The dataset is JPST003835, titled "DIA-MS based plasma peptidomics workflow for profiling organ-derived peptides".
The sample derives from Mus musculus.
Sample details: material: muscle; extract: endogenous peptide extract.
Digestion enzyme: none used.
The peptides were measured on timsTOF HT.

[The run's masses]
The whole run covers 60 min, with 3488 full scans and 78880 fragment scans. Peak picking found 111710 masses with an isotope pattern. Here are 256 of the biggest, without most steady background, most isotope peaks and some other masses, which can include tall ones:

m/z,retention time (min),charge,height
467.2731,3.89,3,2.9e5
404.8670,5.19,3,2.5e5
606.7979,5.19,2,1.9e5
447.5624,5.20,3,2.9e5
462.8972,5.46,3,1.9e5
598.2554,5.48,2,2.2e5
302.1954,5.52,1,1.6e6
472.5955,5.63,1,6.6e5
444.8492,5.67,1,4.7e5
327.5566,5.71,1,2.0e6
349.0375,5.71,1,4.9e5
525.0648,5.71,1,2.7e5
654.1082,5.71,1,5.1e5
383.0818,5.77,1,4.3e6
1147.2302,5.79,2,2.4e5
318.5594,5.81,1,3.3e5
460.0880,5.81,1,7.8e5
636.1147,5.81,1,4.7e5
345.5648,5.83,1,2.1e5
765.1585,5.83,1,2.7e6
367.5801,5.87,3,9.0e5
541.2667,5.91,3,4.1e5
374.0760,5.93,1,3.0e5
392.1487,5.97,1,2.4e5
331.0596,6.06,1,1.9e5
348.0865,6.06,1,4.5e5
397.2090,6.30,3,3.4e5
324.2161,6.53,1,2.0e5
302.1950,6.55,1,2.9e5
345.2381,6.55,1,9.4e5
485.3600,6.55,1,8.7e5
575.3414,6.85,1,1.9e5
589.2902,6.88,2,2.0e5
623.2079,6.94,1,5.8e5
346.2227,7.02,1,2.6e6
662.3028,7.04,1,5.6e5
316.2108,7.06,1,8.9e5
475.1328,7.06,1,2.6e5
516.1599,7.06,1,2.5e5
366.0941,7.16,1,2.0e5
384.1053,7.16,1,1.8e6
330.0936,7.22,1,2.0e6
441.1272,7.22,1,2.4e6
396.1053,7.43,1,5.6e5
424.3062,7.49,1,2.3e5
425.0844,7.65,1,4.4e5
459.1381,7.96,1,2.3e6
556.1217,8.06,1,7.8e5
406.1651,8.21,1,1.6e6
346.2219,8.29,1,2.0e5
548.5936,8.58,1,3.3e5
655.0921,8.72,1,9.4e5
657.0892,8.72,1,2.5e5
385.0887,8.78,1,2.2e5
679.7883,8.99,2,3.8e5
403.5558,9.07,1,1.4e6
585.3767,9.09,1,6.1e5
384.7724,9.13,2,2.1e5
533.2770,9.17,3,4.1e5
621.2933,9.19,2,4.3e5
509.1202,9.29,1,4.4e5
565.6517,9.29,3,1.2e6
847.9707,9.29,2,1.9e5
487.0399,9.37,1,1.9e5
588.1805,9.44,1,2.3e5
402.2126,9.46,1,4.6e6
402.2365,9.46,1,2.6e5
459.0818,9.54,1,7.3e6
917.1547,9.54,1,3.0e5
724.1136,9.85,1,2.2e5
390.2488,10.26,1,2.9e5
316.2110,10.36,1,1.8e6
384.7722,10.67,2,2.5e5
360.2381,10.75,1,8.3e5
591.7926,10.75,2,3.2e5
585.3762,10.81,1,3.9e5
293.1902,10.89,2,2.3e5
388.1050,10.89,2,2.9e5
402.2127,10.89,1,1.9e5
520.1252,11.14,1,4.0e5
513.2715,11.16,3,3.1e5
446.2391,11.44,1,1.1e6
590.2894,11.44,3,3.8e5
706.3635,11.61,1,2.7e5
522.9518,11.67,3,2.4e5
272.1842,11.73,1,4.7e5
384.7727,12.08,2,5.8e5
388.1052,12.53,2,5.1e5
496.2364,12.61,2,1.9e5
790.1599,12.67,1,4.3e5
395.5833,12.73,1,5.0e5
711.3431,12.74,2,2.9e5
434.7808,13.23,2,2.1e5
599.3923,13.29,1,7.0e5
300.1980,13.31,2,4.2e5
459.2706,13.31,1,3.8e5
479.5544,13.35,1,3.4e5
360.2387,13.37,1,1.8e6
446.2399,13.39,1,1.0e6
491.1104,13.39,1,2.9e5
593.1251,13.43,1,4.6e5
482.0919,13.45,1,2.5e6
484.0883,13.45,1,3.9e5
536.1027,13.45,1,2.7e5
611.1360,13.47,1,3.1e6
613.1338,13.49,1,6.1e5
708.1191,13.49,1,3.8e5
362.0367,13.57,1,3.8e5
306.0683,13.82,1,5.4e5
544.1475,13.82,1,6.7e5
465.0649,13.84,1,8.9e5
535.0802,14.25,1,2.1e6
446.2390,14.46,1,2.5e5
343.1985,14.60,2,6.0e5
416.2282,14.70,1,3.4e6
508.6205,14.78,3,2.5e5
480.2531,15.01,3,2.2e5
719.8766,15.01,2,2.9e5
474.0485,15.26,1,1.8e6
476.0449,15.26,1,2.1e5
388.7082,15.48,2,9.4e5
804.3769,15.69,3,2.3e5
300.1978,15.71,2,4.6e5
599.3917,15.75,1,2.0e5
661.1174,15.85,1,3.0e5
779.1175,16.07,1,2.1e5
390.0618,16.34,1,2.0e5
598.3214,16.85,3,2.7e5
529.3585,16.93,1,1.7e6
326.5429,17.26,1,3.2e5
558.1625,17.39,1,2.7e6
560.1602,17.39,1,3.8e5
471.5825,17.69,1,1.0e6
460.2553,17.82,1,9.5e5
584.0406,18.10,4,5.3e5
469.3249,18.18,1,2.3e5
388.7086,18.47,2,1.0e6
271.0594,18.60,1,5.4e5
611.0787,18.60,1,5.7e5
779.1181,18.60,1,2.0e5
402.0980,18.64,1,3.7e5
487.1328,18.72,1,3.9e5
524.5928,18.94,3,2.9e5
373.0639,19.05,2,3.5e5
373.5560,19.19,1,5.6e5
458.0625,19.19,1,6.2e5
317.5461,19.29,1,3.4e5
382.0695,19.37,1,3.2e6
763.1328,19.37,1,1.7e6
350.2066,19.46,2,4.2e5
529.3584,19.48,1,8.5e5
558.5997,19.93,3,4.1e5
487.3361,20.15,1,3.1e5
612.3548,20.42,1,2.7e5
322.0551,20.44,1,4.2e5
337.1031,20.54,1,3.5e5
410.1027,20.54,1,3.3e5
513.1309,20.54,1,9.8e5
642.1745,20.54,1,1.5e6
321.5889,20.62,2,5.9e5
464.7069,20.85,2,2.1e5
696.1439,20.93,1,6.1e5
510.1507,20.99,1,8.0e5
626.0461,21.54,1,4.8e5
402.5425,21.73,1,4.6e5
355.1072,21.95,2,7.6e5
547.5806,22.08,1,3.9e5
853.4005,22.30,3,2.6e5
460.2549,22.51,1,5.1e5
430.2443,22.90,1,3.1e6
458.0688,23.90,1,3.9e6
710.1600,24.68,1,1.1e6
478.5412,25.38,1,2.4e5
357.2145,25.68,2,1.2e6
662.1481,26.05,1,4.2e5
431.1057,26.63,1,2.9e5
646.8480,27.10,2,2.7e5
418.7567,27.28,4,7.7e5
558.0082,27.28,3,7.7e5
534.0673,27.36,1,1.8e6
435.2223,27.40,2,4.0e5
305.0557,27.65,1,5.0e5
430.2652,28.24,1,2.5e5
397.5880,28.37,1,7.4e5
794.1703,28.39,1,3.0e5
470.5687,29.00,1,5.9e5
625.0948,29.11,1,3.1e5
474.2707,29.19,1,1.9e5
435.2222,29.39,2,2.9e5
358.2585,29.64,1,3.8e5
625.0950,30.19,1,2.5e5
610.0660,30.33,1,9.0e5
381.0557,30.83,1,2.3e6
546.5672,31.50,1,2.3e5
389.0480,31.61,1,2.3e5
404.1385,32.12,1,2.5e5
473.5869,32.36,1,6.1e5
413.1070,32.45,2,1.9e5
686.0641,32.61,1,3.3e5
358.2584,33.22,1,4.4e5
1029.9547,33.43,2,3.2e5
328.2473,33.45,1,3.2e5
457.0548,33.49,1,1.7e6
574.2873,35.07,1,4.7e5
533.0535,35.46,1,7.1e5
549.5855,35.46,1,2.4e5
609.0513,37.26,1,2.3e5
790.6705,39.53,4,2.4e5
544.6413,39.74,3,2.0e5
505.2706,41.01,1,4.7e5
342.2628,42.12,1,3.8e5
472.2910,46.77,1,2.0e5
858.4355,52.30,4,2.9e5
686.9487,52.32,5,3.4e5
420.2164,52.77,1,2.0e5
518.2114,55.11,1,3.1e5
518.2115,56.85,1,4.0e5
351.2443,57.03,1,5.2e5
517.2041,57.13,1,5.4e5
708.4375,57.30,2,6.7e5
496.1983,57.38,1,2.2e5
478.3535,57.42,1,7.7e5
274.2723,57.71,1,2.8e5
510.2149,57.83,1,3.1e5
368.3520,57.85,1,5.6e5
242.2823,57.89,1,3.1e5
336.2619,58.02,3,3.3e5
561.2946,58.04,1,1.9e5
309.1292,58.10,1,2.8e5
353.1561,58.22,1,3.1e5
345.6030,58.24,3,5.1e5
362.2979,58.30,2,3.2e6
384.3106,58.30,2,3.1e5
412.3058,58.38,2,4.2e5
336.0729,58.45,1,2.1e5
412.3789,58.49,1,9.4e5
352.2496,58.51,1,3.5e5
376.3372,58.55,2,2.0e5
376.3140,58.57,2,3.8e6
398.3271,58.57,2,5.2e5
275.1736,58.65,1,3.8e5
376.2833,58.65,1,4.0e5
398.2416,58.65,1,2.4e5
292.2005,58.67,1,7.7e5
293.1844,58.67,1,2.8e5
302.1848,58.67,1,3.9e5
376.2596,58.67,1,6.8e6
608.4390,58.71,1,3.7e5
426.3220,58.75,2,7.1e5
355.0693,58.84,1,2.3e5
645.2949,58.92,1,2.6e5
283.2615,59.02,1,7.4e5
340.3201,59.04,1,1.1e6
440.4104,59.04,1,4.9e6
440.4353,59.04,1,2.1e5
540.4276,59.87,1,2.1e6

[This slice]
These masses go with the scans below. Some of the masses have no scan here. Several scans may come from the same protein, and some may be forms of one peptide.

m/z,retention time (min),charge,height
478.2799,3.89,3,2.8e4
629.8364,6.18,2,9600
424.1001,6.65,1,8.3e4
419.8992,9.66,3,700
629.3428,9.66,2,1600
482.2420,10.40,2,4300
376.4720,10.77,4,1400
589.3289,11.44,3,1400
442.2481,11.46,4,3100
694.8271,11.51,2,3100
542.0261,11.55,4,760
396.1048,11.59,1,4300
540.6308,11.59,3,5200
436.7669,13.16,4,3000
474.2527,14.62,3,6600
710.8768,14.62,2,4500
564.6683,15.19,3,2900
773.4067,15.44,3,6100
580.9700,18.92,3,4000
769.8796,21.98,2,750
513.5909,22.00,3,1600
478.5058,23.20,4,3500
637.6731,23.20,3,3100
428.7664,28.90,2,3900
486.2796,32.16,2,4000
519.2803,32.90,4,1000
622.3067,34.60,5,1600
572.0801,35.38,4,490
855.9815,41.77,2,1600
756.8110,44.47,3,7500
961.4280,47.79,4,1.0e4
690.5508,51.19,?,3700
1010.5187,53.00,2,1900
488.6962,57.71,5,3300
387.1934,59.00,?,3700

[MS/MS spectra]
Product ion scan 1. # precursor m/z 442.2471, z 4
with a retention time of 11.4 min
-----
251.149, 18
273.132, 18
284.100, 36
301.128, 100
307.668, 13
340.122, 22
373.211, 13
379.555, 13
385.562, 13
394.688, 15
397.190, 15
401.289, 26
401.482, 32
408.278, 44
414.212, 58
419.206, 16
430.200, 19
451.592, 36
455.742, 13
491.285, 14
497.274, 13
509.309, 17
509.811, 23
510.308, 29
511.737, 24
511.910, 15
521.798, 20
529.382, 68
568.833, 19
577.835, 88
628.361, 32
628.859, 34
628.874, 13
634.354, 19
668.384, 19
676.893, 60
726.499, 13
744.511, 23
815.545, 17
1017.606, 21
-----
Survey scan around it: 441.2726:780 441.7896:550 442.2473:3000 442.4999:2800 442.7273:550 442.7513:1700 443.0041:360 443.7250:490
Proposed peptides:
  YHIPTHSDASKKRLI (prob. 0.99)
Fragment matches:
251.149  HI internal
273.132  a(2)
301.128  b(2)
340.122  HSD internal
385.562  y(10)³⁺
401.289  y(3)
401.482  y(14)⁴⁺
408.278  y(7)²⁺
414.212  b(3)
451.592  y(12)³⁺
509.309  y(9)²⁺
511.737  b(9)²⁺
529.382  y(4)
568.833  y(10)-H2O²⁺
577.835  y(10)²⁺
628.361  y(11)²⁺
628.859  y(11)²⁺ iso1
668.384  y(12)-NH3²⁺
676.893  y(12)²⁺
726.499  y(6)-H2O
744.511  y(6)
815.545  y(7)
1017.606  y(9)

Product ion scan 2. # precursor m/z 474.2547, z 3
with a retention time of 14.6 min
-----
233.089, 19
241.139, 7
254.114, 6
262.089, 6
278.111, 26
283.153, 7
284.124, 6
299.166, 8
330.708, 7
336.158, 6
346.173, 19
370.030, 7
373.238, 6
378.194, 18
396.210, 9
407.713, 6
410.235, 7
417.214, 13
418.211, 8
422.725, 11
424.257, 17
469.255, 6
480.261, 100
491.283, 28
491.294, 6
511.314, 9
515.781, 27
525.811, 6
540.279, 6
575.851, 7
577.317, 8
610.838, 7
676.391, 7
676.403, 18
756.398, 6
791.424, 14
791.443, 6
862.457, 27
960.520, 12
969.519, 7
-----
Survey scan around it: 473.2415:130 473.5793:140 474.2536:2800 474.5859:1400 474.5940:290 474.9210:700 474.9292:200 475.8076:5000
Proposed peptides:
  YNLAPADGKLSGSK (prob. 0.99)
Fragment matches:
278.111  b(2)
284.124  PAD internal
378.194  y(4)
396.210  y(8)²⁺
422.725  y(9)-H2O²⁺
480.261  y(10)²⁺
491.283  y(5)
515.781  y(11)²⁺
676.403  y(7)
791.424  y(8)
862.457  y(9)

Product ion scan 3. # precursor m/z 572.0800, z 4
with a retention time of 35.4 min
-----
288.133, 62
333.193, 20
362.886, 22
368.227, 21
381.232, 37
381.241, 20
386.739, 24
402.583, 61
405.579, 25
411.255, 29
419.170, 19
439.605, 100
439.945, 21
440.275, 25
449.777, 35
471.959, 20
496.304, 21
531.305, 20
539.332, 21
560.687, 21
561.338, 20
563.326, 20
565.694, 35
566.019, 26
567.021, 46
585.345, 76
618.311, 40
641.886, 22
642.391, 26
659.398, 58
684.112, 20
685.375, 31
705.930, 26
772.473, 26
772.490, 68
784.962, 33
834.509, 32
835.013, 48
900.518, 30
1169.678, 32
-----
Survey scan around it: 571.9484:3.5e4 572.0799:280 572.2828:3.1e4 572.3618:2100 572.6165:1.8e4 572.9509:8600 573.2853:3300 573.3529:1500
Proposed peptides:
  AKTWMVGTKLPNSVLGRIWK (prob. 0.90)
Fragment matches:
333.193  y(2)
386.739  y(6)²⁺
585.345  y(10)²⁺
618.311  b(5)
641.886  y(11)²⁺
642.391  y(11)²⁺ iso1
659.398  y(5)
705.930  y(12)²⁺
772.490  y(6)
784.962  y(14)²⁺
834.509  y(15)²⁺
835.013  y(15)²⁺ iso1
1169.678  y(10)

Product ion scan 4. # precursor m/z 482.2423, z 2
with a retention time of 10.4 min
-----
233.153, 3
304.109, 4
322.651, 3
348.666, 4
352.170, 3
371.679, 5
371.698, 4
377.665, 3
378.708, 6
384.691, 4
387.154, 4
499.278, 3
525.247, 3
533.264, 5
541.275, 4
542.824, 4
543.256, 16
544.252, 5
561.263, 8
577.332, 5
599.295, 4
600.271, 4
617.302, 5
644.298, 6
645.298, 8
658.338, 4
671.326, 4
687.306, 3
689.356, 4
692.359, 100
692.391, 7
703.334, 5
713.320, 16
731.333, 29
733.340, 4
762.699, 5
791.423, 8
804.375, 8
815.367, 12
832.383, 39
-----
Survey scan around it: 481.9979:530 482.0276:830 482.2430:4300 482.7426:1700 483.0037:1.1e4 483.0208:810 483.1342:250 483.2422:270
Proposed peptides:
  DGVDRTSTI (prob. 0.99)
Fragment matches:
233.153  y(2)
322.651  b(6)²⁺
387.154  b(4)
525.247  b(5)-H2O
543.256  b(5)
577.332  y(5)
644.298  b(6)
692.359  y(6)
703.334  a(7)
713.320  b(7)-H2O
731.333  b(7)
791.423  y(7)
815.367  b(8)-NH3
832.383  b(8)

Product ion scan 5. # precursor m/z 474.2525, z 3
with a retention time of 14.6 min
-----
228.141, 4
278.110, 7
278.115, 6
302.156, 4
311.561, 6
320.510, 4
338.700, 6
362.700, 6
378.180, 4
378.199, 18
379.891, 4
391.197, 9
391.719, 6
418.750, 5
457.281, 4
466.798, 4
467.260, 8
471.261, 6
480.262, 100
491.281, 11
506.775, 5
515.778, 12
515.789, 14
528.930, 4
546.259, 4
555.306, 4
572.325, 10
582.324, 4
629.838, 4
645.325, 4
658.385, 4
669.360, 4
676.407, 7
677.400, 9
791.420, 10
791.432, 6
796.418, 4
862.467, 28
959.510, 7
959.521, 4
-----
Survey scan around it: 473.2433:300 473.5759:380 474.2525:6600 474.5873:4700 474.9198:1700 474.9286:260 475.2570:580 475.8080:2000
Same precursor as scan 2 and at about the same time. The peaks in common include that scan's b(2), y(4), y(5), y(7), y(8), y(9), y(10)²⁺ and y(11)²⁺.
Proposed peptides:
  YNLAPADGKLSGSK (prob. 0.99)
Fragment matches:
278.115  b(2)
338.700  y(7)²⁺
378.199  y(4)
391.197  b(3)
471.261  y(10)-H2O²⁺
480.262  y(10)²⁺
491.281  y(5)
506.775  y(11)-H2O²⁺
515.778  y(11)²⁺
572.325  y(12)²⁺
582.324  PADGKL internal
658.385  y(7)-H2O
676.407  y(7)
791.420  y(8)
862.467  y(9)
959.521  y(10)

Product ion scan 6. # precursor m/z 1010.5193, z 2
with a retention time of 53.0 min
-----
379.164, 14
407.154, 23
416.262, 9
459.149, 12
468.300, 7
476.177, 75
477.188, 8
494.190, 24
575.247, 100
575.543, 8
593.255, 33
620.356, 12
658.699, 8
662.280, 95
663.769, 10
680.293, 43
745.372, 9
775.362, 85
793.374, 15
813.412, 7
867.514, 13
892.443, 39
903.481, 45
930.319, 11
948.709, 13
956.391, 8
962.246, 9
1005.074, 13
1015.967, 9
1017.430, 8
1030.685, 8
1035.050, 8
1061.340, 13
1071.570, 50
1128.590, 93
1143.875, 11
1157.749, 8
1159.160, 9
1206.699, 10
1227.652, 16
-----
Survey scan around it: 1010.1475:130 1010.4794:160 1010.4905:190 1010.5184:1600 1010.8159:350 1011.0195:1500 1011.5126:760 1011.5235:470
Proposed peptides:
  [Acetyl]-SNYSVSLVGPAPWGFRLQ (prob. 0.99)
Fragment matches:
379.164  a(3)
407.154  b(3)
416.262  y(3)
476.177  b(4)-H2O
494.190  b(4)
575.247  b(5)-H2O
593.255  b(5)
620.356  y(5)
662.280  b(6)-H2O
680.293  b(6)
775.362  b(7)-H2O
793.374  b(7)
892.443  b(8)
903.481  y(7)
1071.570  y(9)
1128.590  y(10)
1227.652  y(11)

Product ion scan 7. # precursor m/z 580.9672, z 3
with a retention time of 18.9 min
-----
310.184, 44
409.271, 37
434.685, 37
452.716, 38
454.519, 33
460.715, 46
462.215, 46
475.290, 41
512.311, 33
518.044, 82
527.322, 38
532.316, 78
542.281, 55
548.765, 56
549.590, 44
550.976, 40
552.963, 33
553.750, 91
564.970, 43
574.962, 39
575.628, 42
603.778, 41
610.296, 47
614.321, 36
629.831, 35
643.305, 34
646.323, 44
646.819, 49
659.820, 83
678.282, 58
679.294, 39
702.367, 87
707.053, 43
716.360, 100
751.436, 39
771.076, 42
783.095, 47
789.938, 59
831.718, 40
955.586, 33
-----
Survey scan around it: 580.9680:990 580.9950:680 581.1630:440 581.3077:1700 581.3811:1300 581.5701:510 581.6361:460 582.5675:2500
Proposed peptides:
  RDYQDNKADVILKY (prob. 0.90)
Fragment matches:
460.715  b(7)²⁺
475.290  y(8)²⁺
532.316  y(9)²⁺
553.750  b(9)²⁺
574.962  precursor-H2O³⁺
659.820  b(11)²⁺
678.282  b(5)
716.360  b(12)²⁺

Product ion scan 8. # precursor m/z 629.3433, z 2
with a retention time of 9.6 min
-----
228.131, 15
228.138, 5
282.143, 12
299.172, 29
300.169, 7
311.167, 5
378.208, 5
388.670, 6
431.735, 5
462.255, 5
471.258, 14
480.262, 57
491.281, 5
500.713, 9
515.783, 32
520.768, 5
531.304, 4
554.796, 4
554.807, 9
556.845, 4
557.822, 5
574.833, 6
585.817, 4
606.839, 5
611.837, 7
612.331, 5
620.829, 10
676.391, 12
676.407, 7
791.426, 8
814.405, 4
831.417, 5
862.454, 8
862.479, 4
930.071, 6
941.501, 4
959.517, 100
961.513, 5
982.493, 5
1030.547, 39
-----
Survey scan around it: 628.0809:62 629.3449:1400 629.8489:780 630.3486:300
Relative to scan 5, this peptide measures about 163.06 Da lighter. Recurring here: scan 5's y(5), y(7), y(8), y(9), y(10), y(10)²⁺ and y(11)²⁺. Moved by the same mass: scan 5's b(3) to 228.131 (b(2) here).
Proposed peptides:
  NLAPADGKLSGSK (prob. 0.99)
Fragment matches:
228.131  b(2)
282.143  b(3)-NH3
299.172  b(3)
378.208  b(4)-H2O
431.735  y(9)²⁺
471.258  y(10)-H2O²⁺
480.262  y(10)²⁺
491.281  y(5)
515.783  y(11)²⁺
620.829  precursor-NH3²⁺
676.391  y(7)
791.426  y(8)
862.454  y(9)
862.479  b(9)-H2O
941.501  y(10)-H2O
959.517  y(10)
1030.547  y(11)

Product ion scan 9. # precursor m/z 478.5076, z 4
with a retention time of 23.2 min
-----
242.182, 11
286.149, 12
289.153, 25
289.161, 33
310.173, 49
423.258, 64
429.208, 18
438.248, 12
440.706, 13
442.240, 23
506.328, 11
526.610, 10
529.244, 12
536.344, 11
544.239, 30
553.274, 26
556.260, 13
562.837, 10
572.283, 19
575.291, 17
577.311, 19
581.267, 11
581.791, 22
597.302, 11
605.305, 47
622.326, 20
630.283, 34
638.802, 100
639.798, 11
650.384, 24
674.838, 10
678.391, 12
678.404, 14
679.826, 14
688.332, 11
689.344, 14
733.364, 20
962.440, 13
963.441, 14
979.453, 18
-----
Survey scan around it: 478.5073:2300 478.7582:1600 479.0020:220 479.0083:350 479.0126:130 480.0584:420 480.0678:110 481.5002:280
Proposed peptides:
  GLRDYQDNKADVILKY (prob. 0.99)
Fragment matches:
310.173  y(2)
423.258  y(3)
429.208  DNKA internal
442.240  b(4)
536.344  y(4)
572.283  b(10)-H2O²⁺
577.311  b(15)³⁺
605.305  b(5)
630.283  b(11)-NH3²⁺
638.802  b(11)²⁺
679.826  b(12)-NH3²⁺
688.332  b(12)²⁺
733.364  b(6)
962.440  b(8)
963.441  b(8) iso1

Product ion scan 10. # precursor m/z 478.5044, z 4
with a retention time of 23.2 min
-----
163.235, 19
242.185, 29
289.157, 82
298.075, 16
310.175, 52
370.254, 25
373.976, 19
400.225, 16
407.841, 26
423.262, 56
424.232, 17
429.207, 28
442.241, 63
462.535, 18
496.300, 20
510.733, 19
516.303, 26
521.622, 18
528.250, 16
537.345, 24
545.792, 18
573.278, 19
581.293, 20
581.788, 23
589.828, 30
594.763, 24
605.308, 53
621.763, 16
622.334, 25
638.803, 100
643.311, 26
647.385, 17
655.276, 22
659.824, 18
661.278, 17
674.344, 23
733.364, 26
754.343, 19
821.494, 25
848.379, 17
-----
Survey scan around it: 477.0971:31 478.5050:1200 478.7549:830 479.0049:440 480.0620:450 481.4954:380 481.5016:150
Same precursor as scan 9 and at about the same time. The peaks in common include that scan's b(4), b(5), b(6), b(11)²⁺, y(2) and y(3).
Proposed peptides:
  GLRDYQDNKADVILKY (prob. 0.99)
Fragment matches:
310.175  y(2)
423.262  y(3)
424.232  b(4)-H2O
442.241  b(4)
581.293  b(10)²⁺
589.828  y(10)²⁺
605.308  b(5)
638.803  b(11)²⁺
733.364  b(6)
848.379  b(7)

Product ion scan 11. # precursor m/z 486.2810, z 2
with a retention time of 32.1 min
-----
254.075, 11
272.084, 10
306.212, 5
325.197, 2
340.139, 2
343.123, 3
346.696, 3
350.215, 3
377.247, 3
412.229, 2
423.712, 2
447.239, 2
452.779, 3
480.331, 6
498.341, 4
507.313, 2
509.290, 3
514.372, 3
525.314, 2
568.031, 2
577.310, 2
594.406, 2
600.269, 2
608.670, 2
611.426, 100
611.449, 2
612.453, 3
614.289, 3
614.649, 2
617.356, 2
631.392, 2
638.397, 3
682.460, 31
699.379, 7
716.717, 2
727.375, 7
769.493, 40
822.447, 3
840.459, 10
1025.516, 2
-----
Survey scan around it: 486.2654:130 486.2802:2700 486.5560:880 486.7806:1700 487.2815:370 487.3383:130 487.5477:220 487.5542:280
Proposed peptides:
  DSSAPRLLL (prob. 0.99)
Fragment matches:
272.084  b(3)-H2O
325.197  APR internal
343.123  b(4)-H2O
412.229  SAPR internal
480.331  PRLL internal
514.372  y(4)
611.426  y(5)
614.289  b(6)
682.460  y(6)
699.379  a(7)
727.375  b(7)
769.493  y(7)
822.447  b(8)-H2O
840.459  b(8)

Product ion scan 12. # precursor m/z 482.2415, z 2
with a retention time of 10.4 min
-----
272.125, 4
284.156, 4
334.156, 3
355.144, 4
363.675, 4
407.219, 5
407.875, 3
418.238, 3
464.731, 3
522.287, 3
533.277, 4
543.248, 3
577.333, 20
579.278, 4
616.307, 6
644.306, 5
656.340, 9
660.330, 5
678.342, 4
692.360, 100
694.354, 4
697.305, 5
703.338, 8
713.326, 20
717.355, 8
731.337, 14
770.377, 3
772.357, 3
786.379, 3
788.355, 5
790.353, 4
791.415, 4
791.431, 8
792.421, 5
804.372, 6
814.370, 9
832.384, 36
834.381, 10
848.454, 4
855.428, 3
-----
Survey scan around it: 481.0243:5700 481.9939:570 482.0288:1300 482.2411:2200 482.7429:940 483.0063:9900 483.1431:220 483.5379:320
The same precursor as scan 4 and at about the same time. The peaks in common include scan 4's b(6), b(7), b(8), y(5), y(6) and y(7).
Proposed peptides:
  DGVDRTSTI (prob. 0.99)
Fragment matches:
272.125  b(3)
577.333  y(5)
616.307  a(6)
644.306  b(6)
692.360  y(6)
703.338  a(7)
713.326  b(7)-H2O
731.337  b(7)
791.431  y(7)
814.370  b(8)-H2O
832.384  b(8)
848.454  y(8)

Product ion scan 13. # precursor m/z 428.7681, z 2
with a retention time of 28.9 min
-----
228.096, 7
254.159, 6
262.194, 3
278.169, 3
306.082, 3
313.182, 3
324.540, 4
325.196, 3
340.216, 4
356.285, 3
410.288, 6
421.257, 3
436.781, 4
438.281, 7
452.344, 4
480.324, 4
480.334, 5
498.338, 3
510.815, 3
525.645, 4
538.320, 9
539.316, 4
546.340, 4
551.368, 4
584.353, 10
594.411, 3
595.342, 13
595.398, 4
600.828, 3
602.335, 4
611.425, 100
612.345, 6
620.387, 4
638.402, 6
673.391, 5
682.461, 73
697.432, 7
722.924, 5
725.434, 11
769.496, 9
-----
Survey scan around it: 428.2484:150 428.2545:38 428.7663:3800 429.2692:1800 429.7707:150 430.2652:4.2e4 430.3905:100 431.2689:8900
Against scan 11, the neutral mass is about 115.03 Da lighter. Shared peaks include scan 11's y(5), y(6) and y(7). Moved by the same mass: that scan's b(7) to 612.345 (b(6) here), b(8) to 725.434 (b(7) here).
Proposed peptides:
  SSAPRLLL (prob. 0.95)
Fragment matches:
228.096  b(3)-H2O
254.159  PR internal
325.196  APR internal
438.281  APRL internal
584.353  a(6)
611.425  y(5)
612.345  b(6)
682.461  y(6)
697.432  a(7)
725.434  b(7)
769.496  y(7)

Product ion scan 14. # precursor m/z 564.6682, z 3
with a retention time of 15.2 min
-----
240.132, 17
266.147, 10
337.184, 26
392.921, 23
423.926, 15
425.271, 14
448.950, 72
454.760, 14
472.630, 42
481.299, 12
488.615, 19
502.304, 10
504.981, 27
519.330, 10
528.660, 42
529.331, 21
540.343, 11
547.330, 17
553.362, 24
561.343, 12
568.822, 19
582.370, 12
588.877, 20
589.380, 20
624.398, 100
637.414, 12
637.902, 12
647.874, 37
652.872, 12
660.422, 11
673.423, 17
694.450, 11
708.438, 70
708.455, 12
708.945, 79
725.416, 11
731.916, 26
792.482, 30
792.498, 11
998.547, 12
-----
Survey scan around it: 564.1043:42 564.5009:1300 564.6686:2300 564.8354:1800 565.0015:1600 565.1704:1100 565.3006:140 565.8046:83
Proposed peptides: unidentified

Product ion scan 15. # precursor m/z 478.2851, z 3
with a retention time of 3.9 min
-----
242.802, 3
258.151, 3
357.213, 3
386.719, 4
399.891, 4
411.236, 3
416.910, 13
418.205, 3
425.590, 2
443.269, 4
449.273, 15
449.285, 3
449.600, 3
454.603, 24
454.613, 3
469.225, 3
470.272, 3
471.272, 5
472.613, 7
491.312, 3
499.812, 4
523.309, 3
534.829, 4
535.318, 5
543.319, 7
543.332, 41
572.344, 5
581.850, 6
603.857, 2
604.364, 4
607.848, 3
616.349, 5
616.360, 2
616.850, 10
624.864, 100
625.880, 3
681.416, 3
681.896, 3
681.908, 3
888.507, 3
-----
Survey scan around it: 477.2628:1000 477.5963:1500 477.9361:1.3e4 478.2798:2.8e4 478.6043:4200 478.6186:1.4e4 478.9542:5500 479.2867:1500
Proposed peptides: not identified

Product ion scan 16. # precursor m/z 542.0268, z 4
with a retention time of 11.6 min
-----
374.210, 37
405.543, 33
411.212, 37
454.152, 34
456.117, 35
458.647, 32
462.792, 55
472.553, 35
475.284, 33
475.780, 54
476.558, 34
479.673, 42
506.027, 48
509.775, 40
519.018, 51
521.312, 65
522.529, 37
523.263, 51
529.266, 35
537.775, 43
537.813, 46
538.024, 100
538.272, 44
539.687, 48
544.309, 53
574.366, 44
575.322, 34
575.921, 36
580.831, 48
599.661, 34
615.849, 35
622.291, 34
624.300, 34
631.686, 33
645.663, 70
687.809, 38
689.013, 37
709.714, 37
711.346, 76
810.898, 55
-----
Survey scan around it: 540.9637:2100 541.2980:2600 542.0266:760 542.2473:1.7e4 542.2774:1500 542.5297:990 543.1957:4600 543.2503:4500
Proposed peptides:
  MVATPLASTANSLSGDALTFPT (prob. 0.60)
Fragment matches:
537.775  precursor-NH3⁴⁺
538.024  precursor-NH3⁴⁺ iso1
538.272  precursor-NH3⁴⁺ iso2

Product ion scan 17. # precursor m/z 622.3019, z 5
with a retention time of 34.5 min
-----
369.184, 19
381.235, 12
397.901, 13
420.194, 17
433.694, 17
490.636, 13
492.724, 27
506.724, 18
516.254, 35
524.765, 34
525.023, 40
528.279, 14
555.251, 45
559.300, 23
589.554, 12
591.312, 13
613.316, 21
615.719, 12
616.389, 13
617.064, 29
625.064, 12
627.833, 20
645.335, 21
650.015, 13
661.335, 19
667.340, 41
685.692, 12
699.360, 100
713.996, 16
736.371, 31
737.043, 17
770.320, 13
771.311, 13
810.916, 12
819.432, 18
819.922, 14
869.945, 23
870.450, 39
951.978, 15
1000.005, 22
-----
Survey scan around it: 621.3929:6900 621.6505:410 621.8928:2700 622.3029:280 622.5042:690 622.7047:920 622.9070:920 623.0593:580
Proposed peptides: no peptide assigned

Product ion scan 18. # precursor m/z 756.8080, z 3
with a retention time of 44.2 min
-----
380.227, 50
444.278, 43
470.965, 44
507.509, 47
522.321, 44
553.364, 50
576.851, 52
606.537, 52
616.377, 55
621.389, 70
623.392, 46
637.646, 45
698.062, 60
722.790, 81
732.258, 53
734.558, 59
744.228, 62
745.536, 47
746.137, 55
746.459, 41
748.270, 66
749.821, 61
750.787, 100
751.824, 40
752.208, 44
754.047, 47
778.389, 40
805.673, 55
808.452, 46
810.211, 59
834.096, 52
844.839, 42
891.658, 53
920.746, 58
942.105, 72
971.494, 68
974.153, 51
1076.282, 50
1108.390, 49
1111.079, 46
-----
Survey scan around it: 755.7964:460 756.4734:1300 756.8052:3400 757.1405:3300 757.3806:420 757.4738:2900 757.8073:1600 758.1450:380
Proposed peptides: no reliable match

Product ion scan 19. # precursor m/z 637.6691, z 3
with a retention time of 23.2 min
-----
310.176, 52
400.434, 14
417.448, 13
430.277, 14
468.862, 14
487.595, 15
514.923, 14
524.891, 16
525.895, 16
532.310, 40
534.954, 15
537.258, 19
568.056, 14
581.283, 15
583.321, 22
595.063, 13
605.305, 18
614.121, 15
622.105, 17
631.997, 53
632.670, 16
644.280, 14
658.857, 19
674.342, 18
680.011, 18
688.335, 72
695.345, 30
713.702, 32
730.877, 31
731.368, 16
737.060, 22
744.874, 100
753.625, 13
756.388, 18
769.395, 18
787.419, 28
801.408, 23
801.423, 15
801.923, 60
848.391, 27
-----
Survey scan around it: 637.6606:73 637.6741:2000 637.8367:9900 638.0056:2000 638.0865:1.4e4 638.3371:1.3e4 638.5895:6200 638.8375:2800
Same neutral mass as scan 10, in a different charge state and at about the same time. Shared peaks include scan 10's b(5), b(7), b(10)²⁺ and y(2).
Proposed peptides:
  GLRDYQDNKADVILKY (prob. 0.90)
Fragment matches:
310.176  y(2)
532.310  y(9)²⁺
537.258  b(9)-NH3²⁺
581.283  b(10)²⁺
605.305  b(5)
631.997  precursor-NH3³⁺
688.335  b(12)²⁺
744.874  b(13)²⁺
801.423  b(14)²⁺
848.391  b(7)

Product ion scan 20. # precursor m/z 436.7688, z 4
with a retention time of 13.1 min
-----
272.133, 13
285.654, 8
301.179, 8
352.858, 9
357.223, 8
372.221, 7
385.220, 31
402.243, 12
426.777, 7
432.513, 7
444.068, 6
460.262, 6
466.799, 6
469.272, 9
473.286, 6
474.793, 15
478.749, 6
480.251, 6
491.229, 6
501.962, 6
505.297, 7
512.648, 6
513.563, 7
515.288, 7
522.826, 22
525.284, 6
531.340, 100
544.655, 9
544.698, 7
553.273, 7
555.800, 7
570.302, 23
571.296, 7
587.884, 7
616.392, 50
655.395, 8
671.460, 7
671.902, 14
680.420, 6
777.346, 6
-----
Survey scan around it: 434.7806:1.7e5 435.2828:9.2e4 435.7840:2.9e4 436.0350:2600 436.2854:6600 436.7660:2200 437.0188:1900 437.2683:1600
Proposed peptides:
  RDIQGLPRHAALRKL (prob. 0.90)
Fragment matches:
272.133  b(2)
285.654  b(5)²⁺
357.223  a(3)
385.220  b(3)
432.513  precursor-NH3⁴⁺
460.262  b(8)-NH3²⁺
522.826  y(9)-NH3²⁺
531.340  y(9)²⁺
553.273  b(5)-NH3
570.302  b(5)
587.884  y(10)²⁺
616.392  y(11)²⁺
671.460  y(6)
671.902  y(12)-NH3²⁺
680.420  y(12)²⁺

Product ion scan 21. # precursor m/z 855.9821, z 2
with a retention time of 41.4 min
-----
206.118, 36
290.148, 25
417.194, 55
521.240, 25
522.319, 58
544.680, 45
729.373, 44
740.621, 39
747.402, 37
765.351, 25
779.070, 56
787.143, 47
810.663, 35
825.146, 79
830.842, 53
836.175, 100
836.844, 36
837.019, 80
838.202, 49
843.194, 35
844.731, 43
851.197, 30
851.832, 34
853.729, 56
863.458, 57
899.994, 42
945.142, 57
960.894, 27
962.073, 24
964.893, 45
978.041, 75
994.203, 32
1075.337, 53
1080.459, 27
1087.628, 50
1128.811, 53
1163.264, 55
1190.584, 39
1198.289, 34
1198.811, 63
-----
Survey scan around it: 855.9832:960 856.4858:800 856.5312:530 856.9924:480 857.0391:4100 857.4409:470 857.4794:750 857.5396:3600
Proposed peptides: none found

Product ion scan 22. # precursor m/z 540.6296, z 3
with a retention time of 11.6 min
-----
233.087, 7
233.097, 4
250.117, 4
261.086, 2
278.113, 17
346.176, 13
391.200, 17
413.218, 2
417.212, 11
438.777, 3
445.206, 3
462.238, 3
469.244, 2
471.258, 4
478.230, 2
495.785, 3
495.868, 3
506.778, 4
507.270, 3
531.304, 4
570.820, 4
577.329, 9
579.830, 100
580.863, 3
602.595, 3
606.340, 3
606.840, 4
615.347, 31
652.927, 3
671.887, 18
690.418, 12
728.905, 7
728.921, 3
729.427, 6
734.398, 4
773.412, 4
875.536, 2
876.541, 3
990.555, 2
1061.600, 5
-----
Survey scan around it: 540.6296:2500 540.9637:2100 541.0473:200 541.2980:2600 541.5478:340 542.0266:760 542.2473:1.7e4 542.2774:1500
Compared with scan 2, this peptide measures about 199.12 Da heavier. Shared peaks include that scan's b(2). Shifted by that mass, divided by the ion's charge: that scan's y(4) to 577.329 (y(6) here), y(5) to 690.418 (y(7) here), y(7) to 875.536 (y(9) here), y(8) to 990.555 (y(10) here), y(8)²⁺ to 495.785 (y(10)²⁺ here).
Proposed peptides:
  YNLAPADGKLSGSKAK (prob. 0.99)
Fragment matches:
250.117  a(2)
261.086  b(2)-NH3
278.113  b(2)
391.200  b(3)
445.206  b(4)-NH3
462.238  b(4)
469.244  PADGK internal
495.785  y(10)²⁺
531.304  y(11)²⁺
570.820  y(12)-H2O²⁺
577.329  y(6)
579.830  y(12)²⁺
606.340  y(13)-H2O²⁺
606.840  y(13)-NH3²⁺
615.347  y(13)²⁺
671.887  y(14)²⁺
690.418  y(7)
728.905  y(15)²⁺
875.536  y(9)
876.541  y(9) iso1
990.555  y(10)
1061.600  y(11)

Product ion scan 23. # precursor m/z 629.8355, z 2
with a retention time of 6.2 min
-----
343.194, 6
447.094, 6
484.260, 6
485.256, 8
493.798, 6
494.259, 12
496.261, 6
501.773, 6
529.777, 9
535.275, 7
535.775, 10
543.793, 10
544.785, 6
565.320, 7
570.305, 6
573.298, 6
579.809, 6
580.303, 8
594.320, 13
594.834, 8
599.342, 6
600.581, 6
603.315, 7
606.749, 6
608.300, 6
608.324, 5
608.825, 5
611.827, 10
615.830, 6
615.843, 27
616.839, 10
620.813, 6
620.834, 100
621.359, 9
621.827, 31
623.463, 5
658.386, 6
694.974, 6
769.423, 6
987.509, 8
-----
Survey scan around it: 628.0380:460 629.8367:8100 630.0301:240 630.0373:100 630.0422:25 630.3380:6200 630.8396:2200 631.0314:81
Proposed peptides:
  QTLVMLETVPQ (prob. 0.35)
  ALSAMVSLEIPQ (prob. 0.05)
Fragment matches for the leading candidate:
343.194  b(3)
573.298  b(5)
620.834  precursor-H2O²⁺

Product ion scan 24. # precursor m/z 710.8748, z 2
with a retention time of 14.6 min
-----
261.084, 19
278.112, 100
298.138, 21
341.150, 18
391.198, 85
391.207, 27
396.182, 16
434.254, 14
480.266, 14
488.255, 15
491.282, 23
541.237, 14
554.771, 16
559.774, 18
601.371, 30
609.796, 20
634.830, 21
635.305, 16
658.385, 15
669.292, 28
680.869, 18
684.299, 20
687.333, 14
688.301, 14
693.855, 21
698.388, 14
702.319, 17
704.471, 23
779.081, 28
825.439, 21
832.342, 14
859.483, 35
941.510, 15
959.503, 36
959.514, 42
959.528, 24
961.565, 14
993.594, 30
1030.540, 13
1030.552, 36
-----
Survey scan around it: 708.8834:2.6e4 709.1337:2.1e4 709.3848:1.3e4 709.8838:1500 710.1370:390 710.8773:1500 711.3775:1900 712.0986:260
Same neutral mass as scan 5, in a different charge state and at about the same time. Recurring here: scan 5's b(2), b(3), y(5), y(10) and y(10)²⁺.
Proposed peptides:
  YNLAPADGKLSGSK (prob. 0.90)
Fragment matches:
261.084  b(2)-NH3
278.112  b(2)
391.198  b(3)
480.266  y(10)²⁺
491.282  y(5)
601.371  y(6)-H2O
658.385  y(7)-H2O
941.510  y(10)-H2O
959.514  y(10)
1030.552  y(11)

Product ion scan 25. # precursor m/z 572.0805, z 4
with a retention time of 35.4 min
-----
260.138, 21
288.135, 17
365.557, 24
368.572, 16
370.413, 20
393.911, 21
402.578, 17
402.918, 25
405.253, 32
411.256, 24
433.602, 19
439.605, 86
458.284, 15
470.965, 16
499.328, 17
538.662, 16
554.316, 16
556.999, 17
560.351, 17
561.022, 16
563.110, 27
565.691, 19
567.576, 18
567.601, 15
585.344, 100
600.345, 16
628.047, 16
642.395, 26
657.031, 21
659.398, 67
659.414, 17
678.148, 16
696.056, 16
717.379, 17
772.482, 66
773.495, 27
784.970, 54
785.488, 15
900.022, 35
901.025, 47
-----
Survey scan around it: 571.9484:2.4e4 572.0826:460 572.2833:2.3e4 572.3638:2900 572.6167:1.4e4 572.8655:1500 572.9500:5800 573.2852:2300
The same precursor as scan 3 and at about the same time. Recurring here: scan 3's y(5), y(6), y(10)²⁺ and y(14)²⁺.
Proposed peptides:
  AKTWMVGTKLPNSVLGRIWK (prob. 0.90)
Fragment matches:
470.965  y(12)³⁺
554.316  y(19)⁴⁺
567.576  precursor-H2O⁴⁺
585.344  y(10)²⁺
600.345  y(16)³⁺
659.398  y(5)
696.056  y(18)³⁺
717.379  b(6)
772.482  y(6)
784.970  y(14)²⁺
900.022  y(16)²⁺

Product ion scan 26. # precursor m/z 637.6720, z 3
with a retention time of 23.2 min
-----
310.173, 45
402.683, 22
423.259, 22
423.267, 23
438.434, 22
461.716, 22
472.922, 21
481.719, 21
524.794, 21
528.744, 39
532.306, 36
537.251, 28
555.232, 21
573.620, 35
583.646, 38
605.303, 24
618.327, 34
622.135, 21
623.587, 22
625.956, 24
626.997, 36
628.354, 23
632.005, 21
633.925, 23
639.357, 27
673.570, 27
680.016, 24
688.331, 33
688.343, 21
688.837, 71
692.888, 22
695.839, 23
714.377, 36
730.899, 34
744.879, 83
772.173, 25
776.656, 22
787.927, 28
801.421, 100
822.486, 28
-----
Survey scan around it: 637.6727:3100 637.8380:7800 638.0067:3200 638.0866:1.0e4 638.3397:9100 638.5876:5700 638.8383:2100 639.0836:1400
Same neutral mass as scan 10, at another charge and at about the same time. Shared peaks include scan 10's b(5), y(2) and y(3).
Proposed peptides:
  GLRDYQDNKADVILKY (prob. 0.90)
Fragment matches:
310.173  y(2)
423.259  y(3)
481.719  b(8)²⁺
532.306  y(9)²⁺
537.251  b(9)-NH3²⁺
605.303  b(5)
632.005  precursor-NH3³⁺
688.331  b(12)²⁺
744.879  b(13)²⁺
801.421  b(14)²⁺

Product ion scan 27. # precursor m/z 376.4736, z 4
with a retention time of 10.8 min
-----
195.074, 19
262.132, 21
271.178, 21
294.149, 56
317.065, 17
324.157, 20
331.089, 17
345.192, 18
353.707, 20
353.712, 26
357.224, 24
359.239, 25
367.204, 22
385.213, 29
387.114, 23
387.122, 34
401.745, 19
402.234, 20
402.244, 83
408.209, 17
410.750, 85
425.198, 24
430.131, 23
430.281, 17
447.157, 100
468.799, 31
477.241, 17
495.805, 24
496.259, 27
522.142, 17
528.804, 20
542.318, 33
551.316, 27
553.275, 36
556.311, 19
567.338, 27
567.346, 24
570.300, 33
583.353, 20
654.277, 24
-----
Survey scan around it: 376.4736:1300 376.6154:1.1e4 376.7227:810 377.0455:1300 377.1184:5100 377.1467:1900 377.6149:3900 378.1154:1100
Against scan 20, the neutral mass is about 241.18 Da lighter. Recurring here: scan 20's b(3) and b(5). Moved by the same mass, divided by the ion's charge: scan 20's y(6) to 430.281 (y(4) here), y(9)²⁺ to 410.750 (y(7)²⁺ here), y(11)²⁺ to 495.805 (y(9)²⁺ here).
Proposed peptides:
  RDIQGLPRHAALR (prob. 0.99)
Fragment matches:
271.178  y(2)-NH3
353.707  y(6)-NH3²⁺
357.224  a(3)
359.239  y(3)
367.204  b(3)-H2O
385.213  b(3)
402.234  y(7)-NH3²⁺
410.750  y(7)²⁺
430.281  y(4)
495.805  y(9)²⁺
496.259  b(4)-NH3
551.316  y(10)-NH3²⁺
553.275  b(5)-NH3
567.338  y(5)
570.300  b(5)

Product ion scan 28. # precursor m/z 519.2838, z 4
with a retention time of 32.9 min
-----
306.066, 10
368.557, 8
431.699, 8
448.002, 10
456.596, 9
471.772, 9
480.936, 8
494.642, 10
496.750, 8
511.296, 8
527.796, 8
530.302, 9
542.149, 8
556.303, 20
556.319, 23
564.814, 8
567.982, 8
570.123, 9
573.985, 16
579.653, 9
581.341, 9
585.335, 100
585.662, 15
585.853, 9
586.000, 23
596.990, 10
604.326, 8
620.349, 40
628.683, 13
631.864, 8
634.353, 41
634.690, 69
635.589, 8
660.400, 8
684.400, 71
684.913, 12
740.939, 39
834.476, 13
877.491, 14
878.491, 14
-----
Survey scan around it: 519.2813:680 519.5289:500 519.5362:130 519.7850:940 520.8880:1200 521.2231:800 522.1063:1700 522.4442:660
Proposed peptides:
  [Acetyl]-MFSWLKKGGARGQRPEAI (prob. 0.99)
Fragment matches:
456.596  y(13)³⁺
527.796  y(10)²⁺
556.303  y(11)²⁺
556.319  y(15)³⁺
585.335  y(5)
620.349  y(12)²⁺
634.353  y(17)³⁺
634.690  y(17)³⁺ iso1
684.400  y(13)²⁺
740.939  y(14)²⁺
877.491  y(16)²⁺

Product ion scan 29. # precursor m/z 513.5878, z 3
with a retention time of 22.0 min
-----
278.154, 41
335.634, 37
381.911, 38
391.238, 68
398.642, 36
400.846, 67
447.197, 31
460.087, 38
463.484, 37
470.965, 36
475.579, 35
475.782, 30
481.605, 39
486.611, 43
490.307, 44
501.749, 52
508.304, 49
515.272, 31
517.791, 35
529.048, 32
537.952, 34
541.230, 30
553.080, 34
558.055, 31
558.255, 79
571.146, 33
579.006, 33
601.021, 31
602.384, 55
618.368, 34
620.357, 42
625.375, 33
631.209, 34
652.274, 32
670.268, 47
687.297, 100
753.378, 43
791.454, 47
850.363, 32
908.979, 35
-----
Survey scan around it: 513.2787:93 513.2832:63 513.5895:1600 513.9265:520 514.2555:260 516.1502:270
Proposed peptides:
  KEDGQEYAQVIKM (prob. 0.99)
Fragment matches:
278.154  y(2)
391.238  y(3)
490.307  y(4)
541.230  b(5)-NH3
558.255  b(5)
618.368  y(5)
670.268  b(6)-NH3
687.297  b(6)
850.363  b(7)

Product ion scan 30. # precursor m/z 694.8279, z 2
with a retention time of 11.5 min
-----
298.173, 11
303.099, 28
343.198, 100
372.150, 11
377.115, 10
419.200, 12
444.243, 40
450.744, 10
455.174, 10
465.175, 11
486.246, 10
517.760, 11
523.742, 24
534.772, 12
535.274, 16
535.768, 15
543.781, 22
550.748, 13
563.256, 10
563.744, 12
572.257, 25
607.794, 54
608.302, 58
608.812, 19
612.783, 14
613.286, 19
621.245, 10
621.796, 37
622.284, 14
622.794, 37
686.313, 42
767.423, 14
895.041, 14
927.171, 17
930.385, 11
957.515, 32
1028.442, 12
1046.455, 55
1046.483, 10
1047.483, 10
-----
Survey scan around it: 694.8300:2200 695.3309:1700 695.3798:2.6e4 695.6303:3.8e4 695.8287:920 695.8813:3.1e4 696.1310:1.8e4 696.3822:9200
Proposed peptides:
  [Acetyl]-MEEGGRDKTPVQ (prob. 0.99)
Fragment matches:
298.173  TPV internal
303.099  b(2)
343.198  y(3)
444.243  y(4)
450.744  y(8)²⁺
523.742  b(9)²⁺
534.772  y(10)-H2O²⁺
535.274  y(10)-NH3²⁺
543.781  y(10)²⁺
563.256  b(10)-H2O²⁺
563.744  b(10)-NH3²⁺
572.257  b(10)²⁺
608.302  y(11)²⁺
612.783  b(11)-H2O²⁺
613.286  b(11)-NH3²⁺
621.796  b(11)²⁺
686.313  precursor-NH3²⁺
957.515  y(9)
1028.442  b(9)-H2O
1046.455  b(9)

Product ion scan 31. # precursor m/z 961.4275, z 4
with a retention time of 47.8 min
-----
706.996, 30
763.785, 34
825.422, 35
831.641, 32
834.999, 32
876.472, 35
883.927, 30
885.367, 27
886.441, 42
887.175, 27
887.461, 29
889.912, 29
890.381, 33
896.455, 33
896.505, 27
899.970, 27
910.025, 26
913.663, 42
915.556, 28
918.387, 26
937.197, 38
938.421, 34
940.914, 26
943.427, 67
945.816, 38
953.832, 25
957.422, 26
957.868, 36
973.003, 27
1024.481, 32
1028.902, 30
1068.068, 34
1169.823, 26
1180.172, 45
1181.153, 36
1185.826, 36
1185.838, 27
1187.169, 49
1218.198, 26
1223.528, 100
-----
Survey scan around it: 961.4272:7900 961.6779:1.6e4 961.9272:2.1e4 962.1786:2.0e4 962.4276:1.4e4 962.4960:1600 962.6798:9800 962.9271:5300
Proposed peptides: no reliable match

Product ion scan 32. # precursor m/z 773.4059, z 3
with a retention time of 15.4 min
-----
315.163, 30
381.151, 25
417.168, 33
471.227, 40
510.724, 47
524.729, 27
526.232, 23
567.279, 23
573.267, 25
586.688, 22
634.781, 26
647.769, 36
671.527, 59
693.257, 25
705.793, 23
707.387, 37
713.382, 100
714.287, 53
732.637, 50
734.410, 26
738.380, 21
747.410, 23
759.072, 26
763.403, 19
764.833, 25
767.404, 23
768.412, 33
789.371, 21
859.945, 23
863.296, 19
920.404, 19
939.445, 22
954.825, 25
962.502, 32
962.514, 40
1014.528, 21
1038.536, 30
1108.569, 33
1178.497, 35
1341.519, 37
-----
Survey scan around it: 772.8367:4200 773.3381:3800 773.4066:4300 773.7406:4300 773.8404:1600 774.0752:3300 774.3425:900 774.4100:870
Proposed peptides: none found

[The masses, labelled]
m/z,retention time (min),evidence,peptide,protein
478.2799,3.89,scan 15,unknown,-
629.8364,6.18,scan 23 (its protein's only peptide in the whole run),QTLVMLETVPQ (only a guess),"H2-Eb1 (or a close relative), if the peptide is right (rests on one peptide)"
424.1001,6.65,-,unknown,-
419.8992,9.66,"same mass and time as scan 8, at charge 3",NLAPADGKLSGSK,Ehd2
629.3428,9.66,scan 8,NLAPADGKLSGSK,Ehd2
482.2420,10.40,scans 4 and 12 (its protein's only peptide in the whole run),DGVDRTSTI,Samd4a (rests on one peptide)
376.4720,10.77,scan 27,RDIQGLPRHAALR,Ehd2
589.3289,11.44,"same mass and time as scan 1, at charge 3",YHIPTHSDASKKRLI,Pdlim5
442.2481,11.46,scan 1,YHIPTHSDASKKRLI,Pdlim5
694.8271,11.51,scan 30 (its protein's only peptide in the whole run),[Acetyl]-MEEGGRDKTPVQ,Psmd2 (rests on one peptide)
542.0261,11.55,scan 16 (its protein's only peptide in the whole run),MVATPLASTANSLSGDALTFPT (uncertain),"Anln, if the peptide is right (rests on one peptide)"
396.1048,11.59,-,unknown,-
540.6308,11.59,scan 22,YNLAPADGKLSGSKAK,Ehd2
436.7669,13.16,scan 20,RDIQGLPRHAALRKL,Ehd2
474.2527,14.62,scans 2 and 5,YNLAPADGKLSGSK,Ehd2
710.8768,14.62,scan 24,YNLAPADGKLSGSK,Ehd2
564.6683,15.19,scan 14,unknown,-
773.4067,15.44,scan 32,unknown,-
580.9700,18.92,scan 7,RDYQDNKADVILKY,Eif1ax (or a close relative)
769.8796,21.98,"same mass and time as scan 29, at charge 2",KEDGQEYAQVIKM,Eif1ax (or a close relative)
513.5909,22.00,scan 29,KEDGQEYAQVIKM,Eif1ax (or a close relative)
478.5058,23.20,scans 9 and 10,GLRDYQDNKADVILKY,Eif1ax (or a close relative)
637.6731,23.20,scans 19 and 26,GLRDYQDNKADVILKY,Eif1ax (or a close relative)
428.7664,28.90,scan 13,SSAPRLLL,Enpp4
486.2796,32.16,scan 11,DSSAPRLLL,Enpp4
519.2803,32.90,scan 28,[Acetyl]-MFSWLKKGGARGQRPEAI,Ehd2
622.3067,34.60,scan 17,unknown,-
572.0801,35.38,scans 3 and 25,AKTWMVGTKLPNSVLGRIWK,Ehd2
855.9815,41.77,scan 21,unknown,-
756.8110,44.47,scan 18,unknown,-
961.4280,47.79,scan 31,unknown,-
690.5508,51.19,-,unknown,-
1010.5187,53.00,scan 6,[Acetyl]-SNYSVSLVGPAPWGFRLQ,Pdlim5
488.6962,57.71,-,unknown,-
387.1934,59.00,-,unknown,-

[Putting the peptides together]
- Scans 1 and 6: 2 peptides of PDZ and LIM domain protein 5 (Pdlim5, Q8CI51). These scans cover residues 2-19 and 251-265 of its 591 residues.
- Scans 2, 3, 5, 8, 20, 22, 24, 25, 27 and 28: 7 peptides of EH domain-containing protein 2 (Ehd2, Q8BH64). These scans cover residues 1-18, 280-294 and 458-491 of its 543 residues.
- Scans 7, 9, 10, 19, 26 and 29: 3 peptides of Eukaryotic translation initiation factor 1A, X-chromosomal (Eif1ax, Q8BMJ3). These scans cover residues 29-41 and 80-95 of its 144 residues. Each could also come from a close relative.
- Scans 11 and 13: 2 peptides of Bis(5'-adenosyl)-triphosphatase enpp4 (Enpp4, Q8BTJ4). These scans cover residues 25-33 of its 456 residues.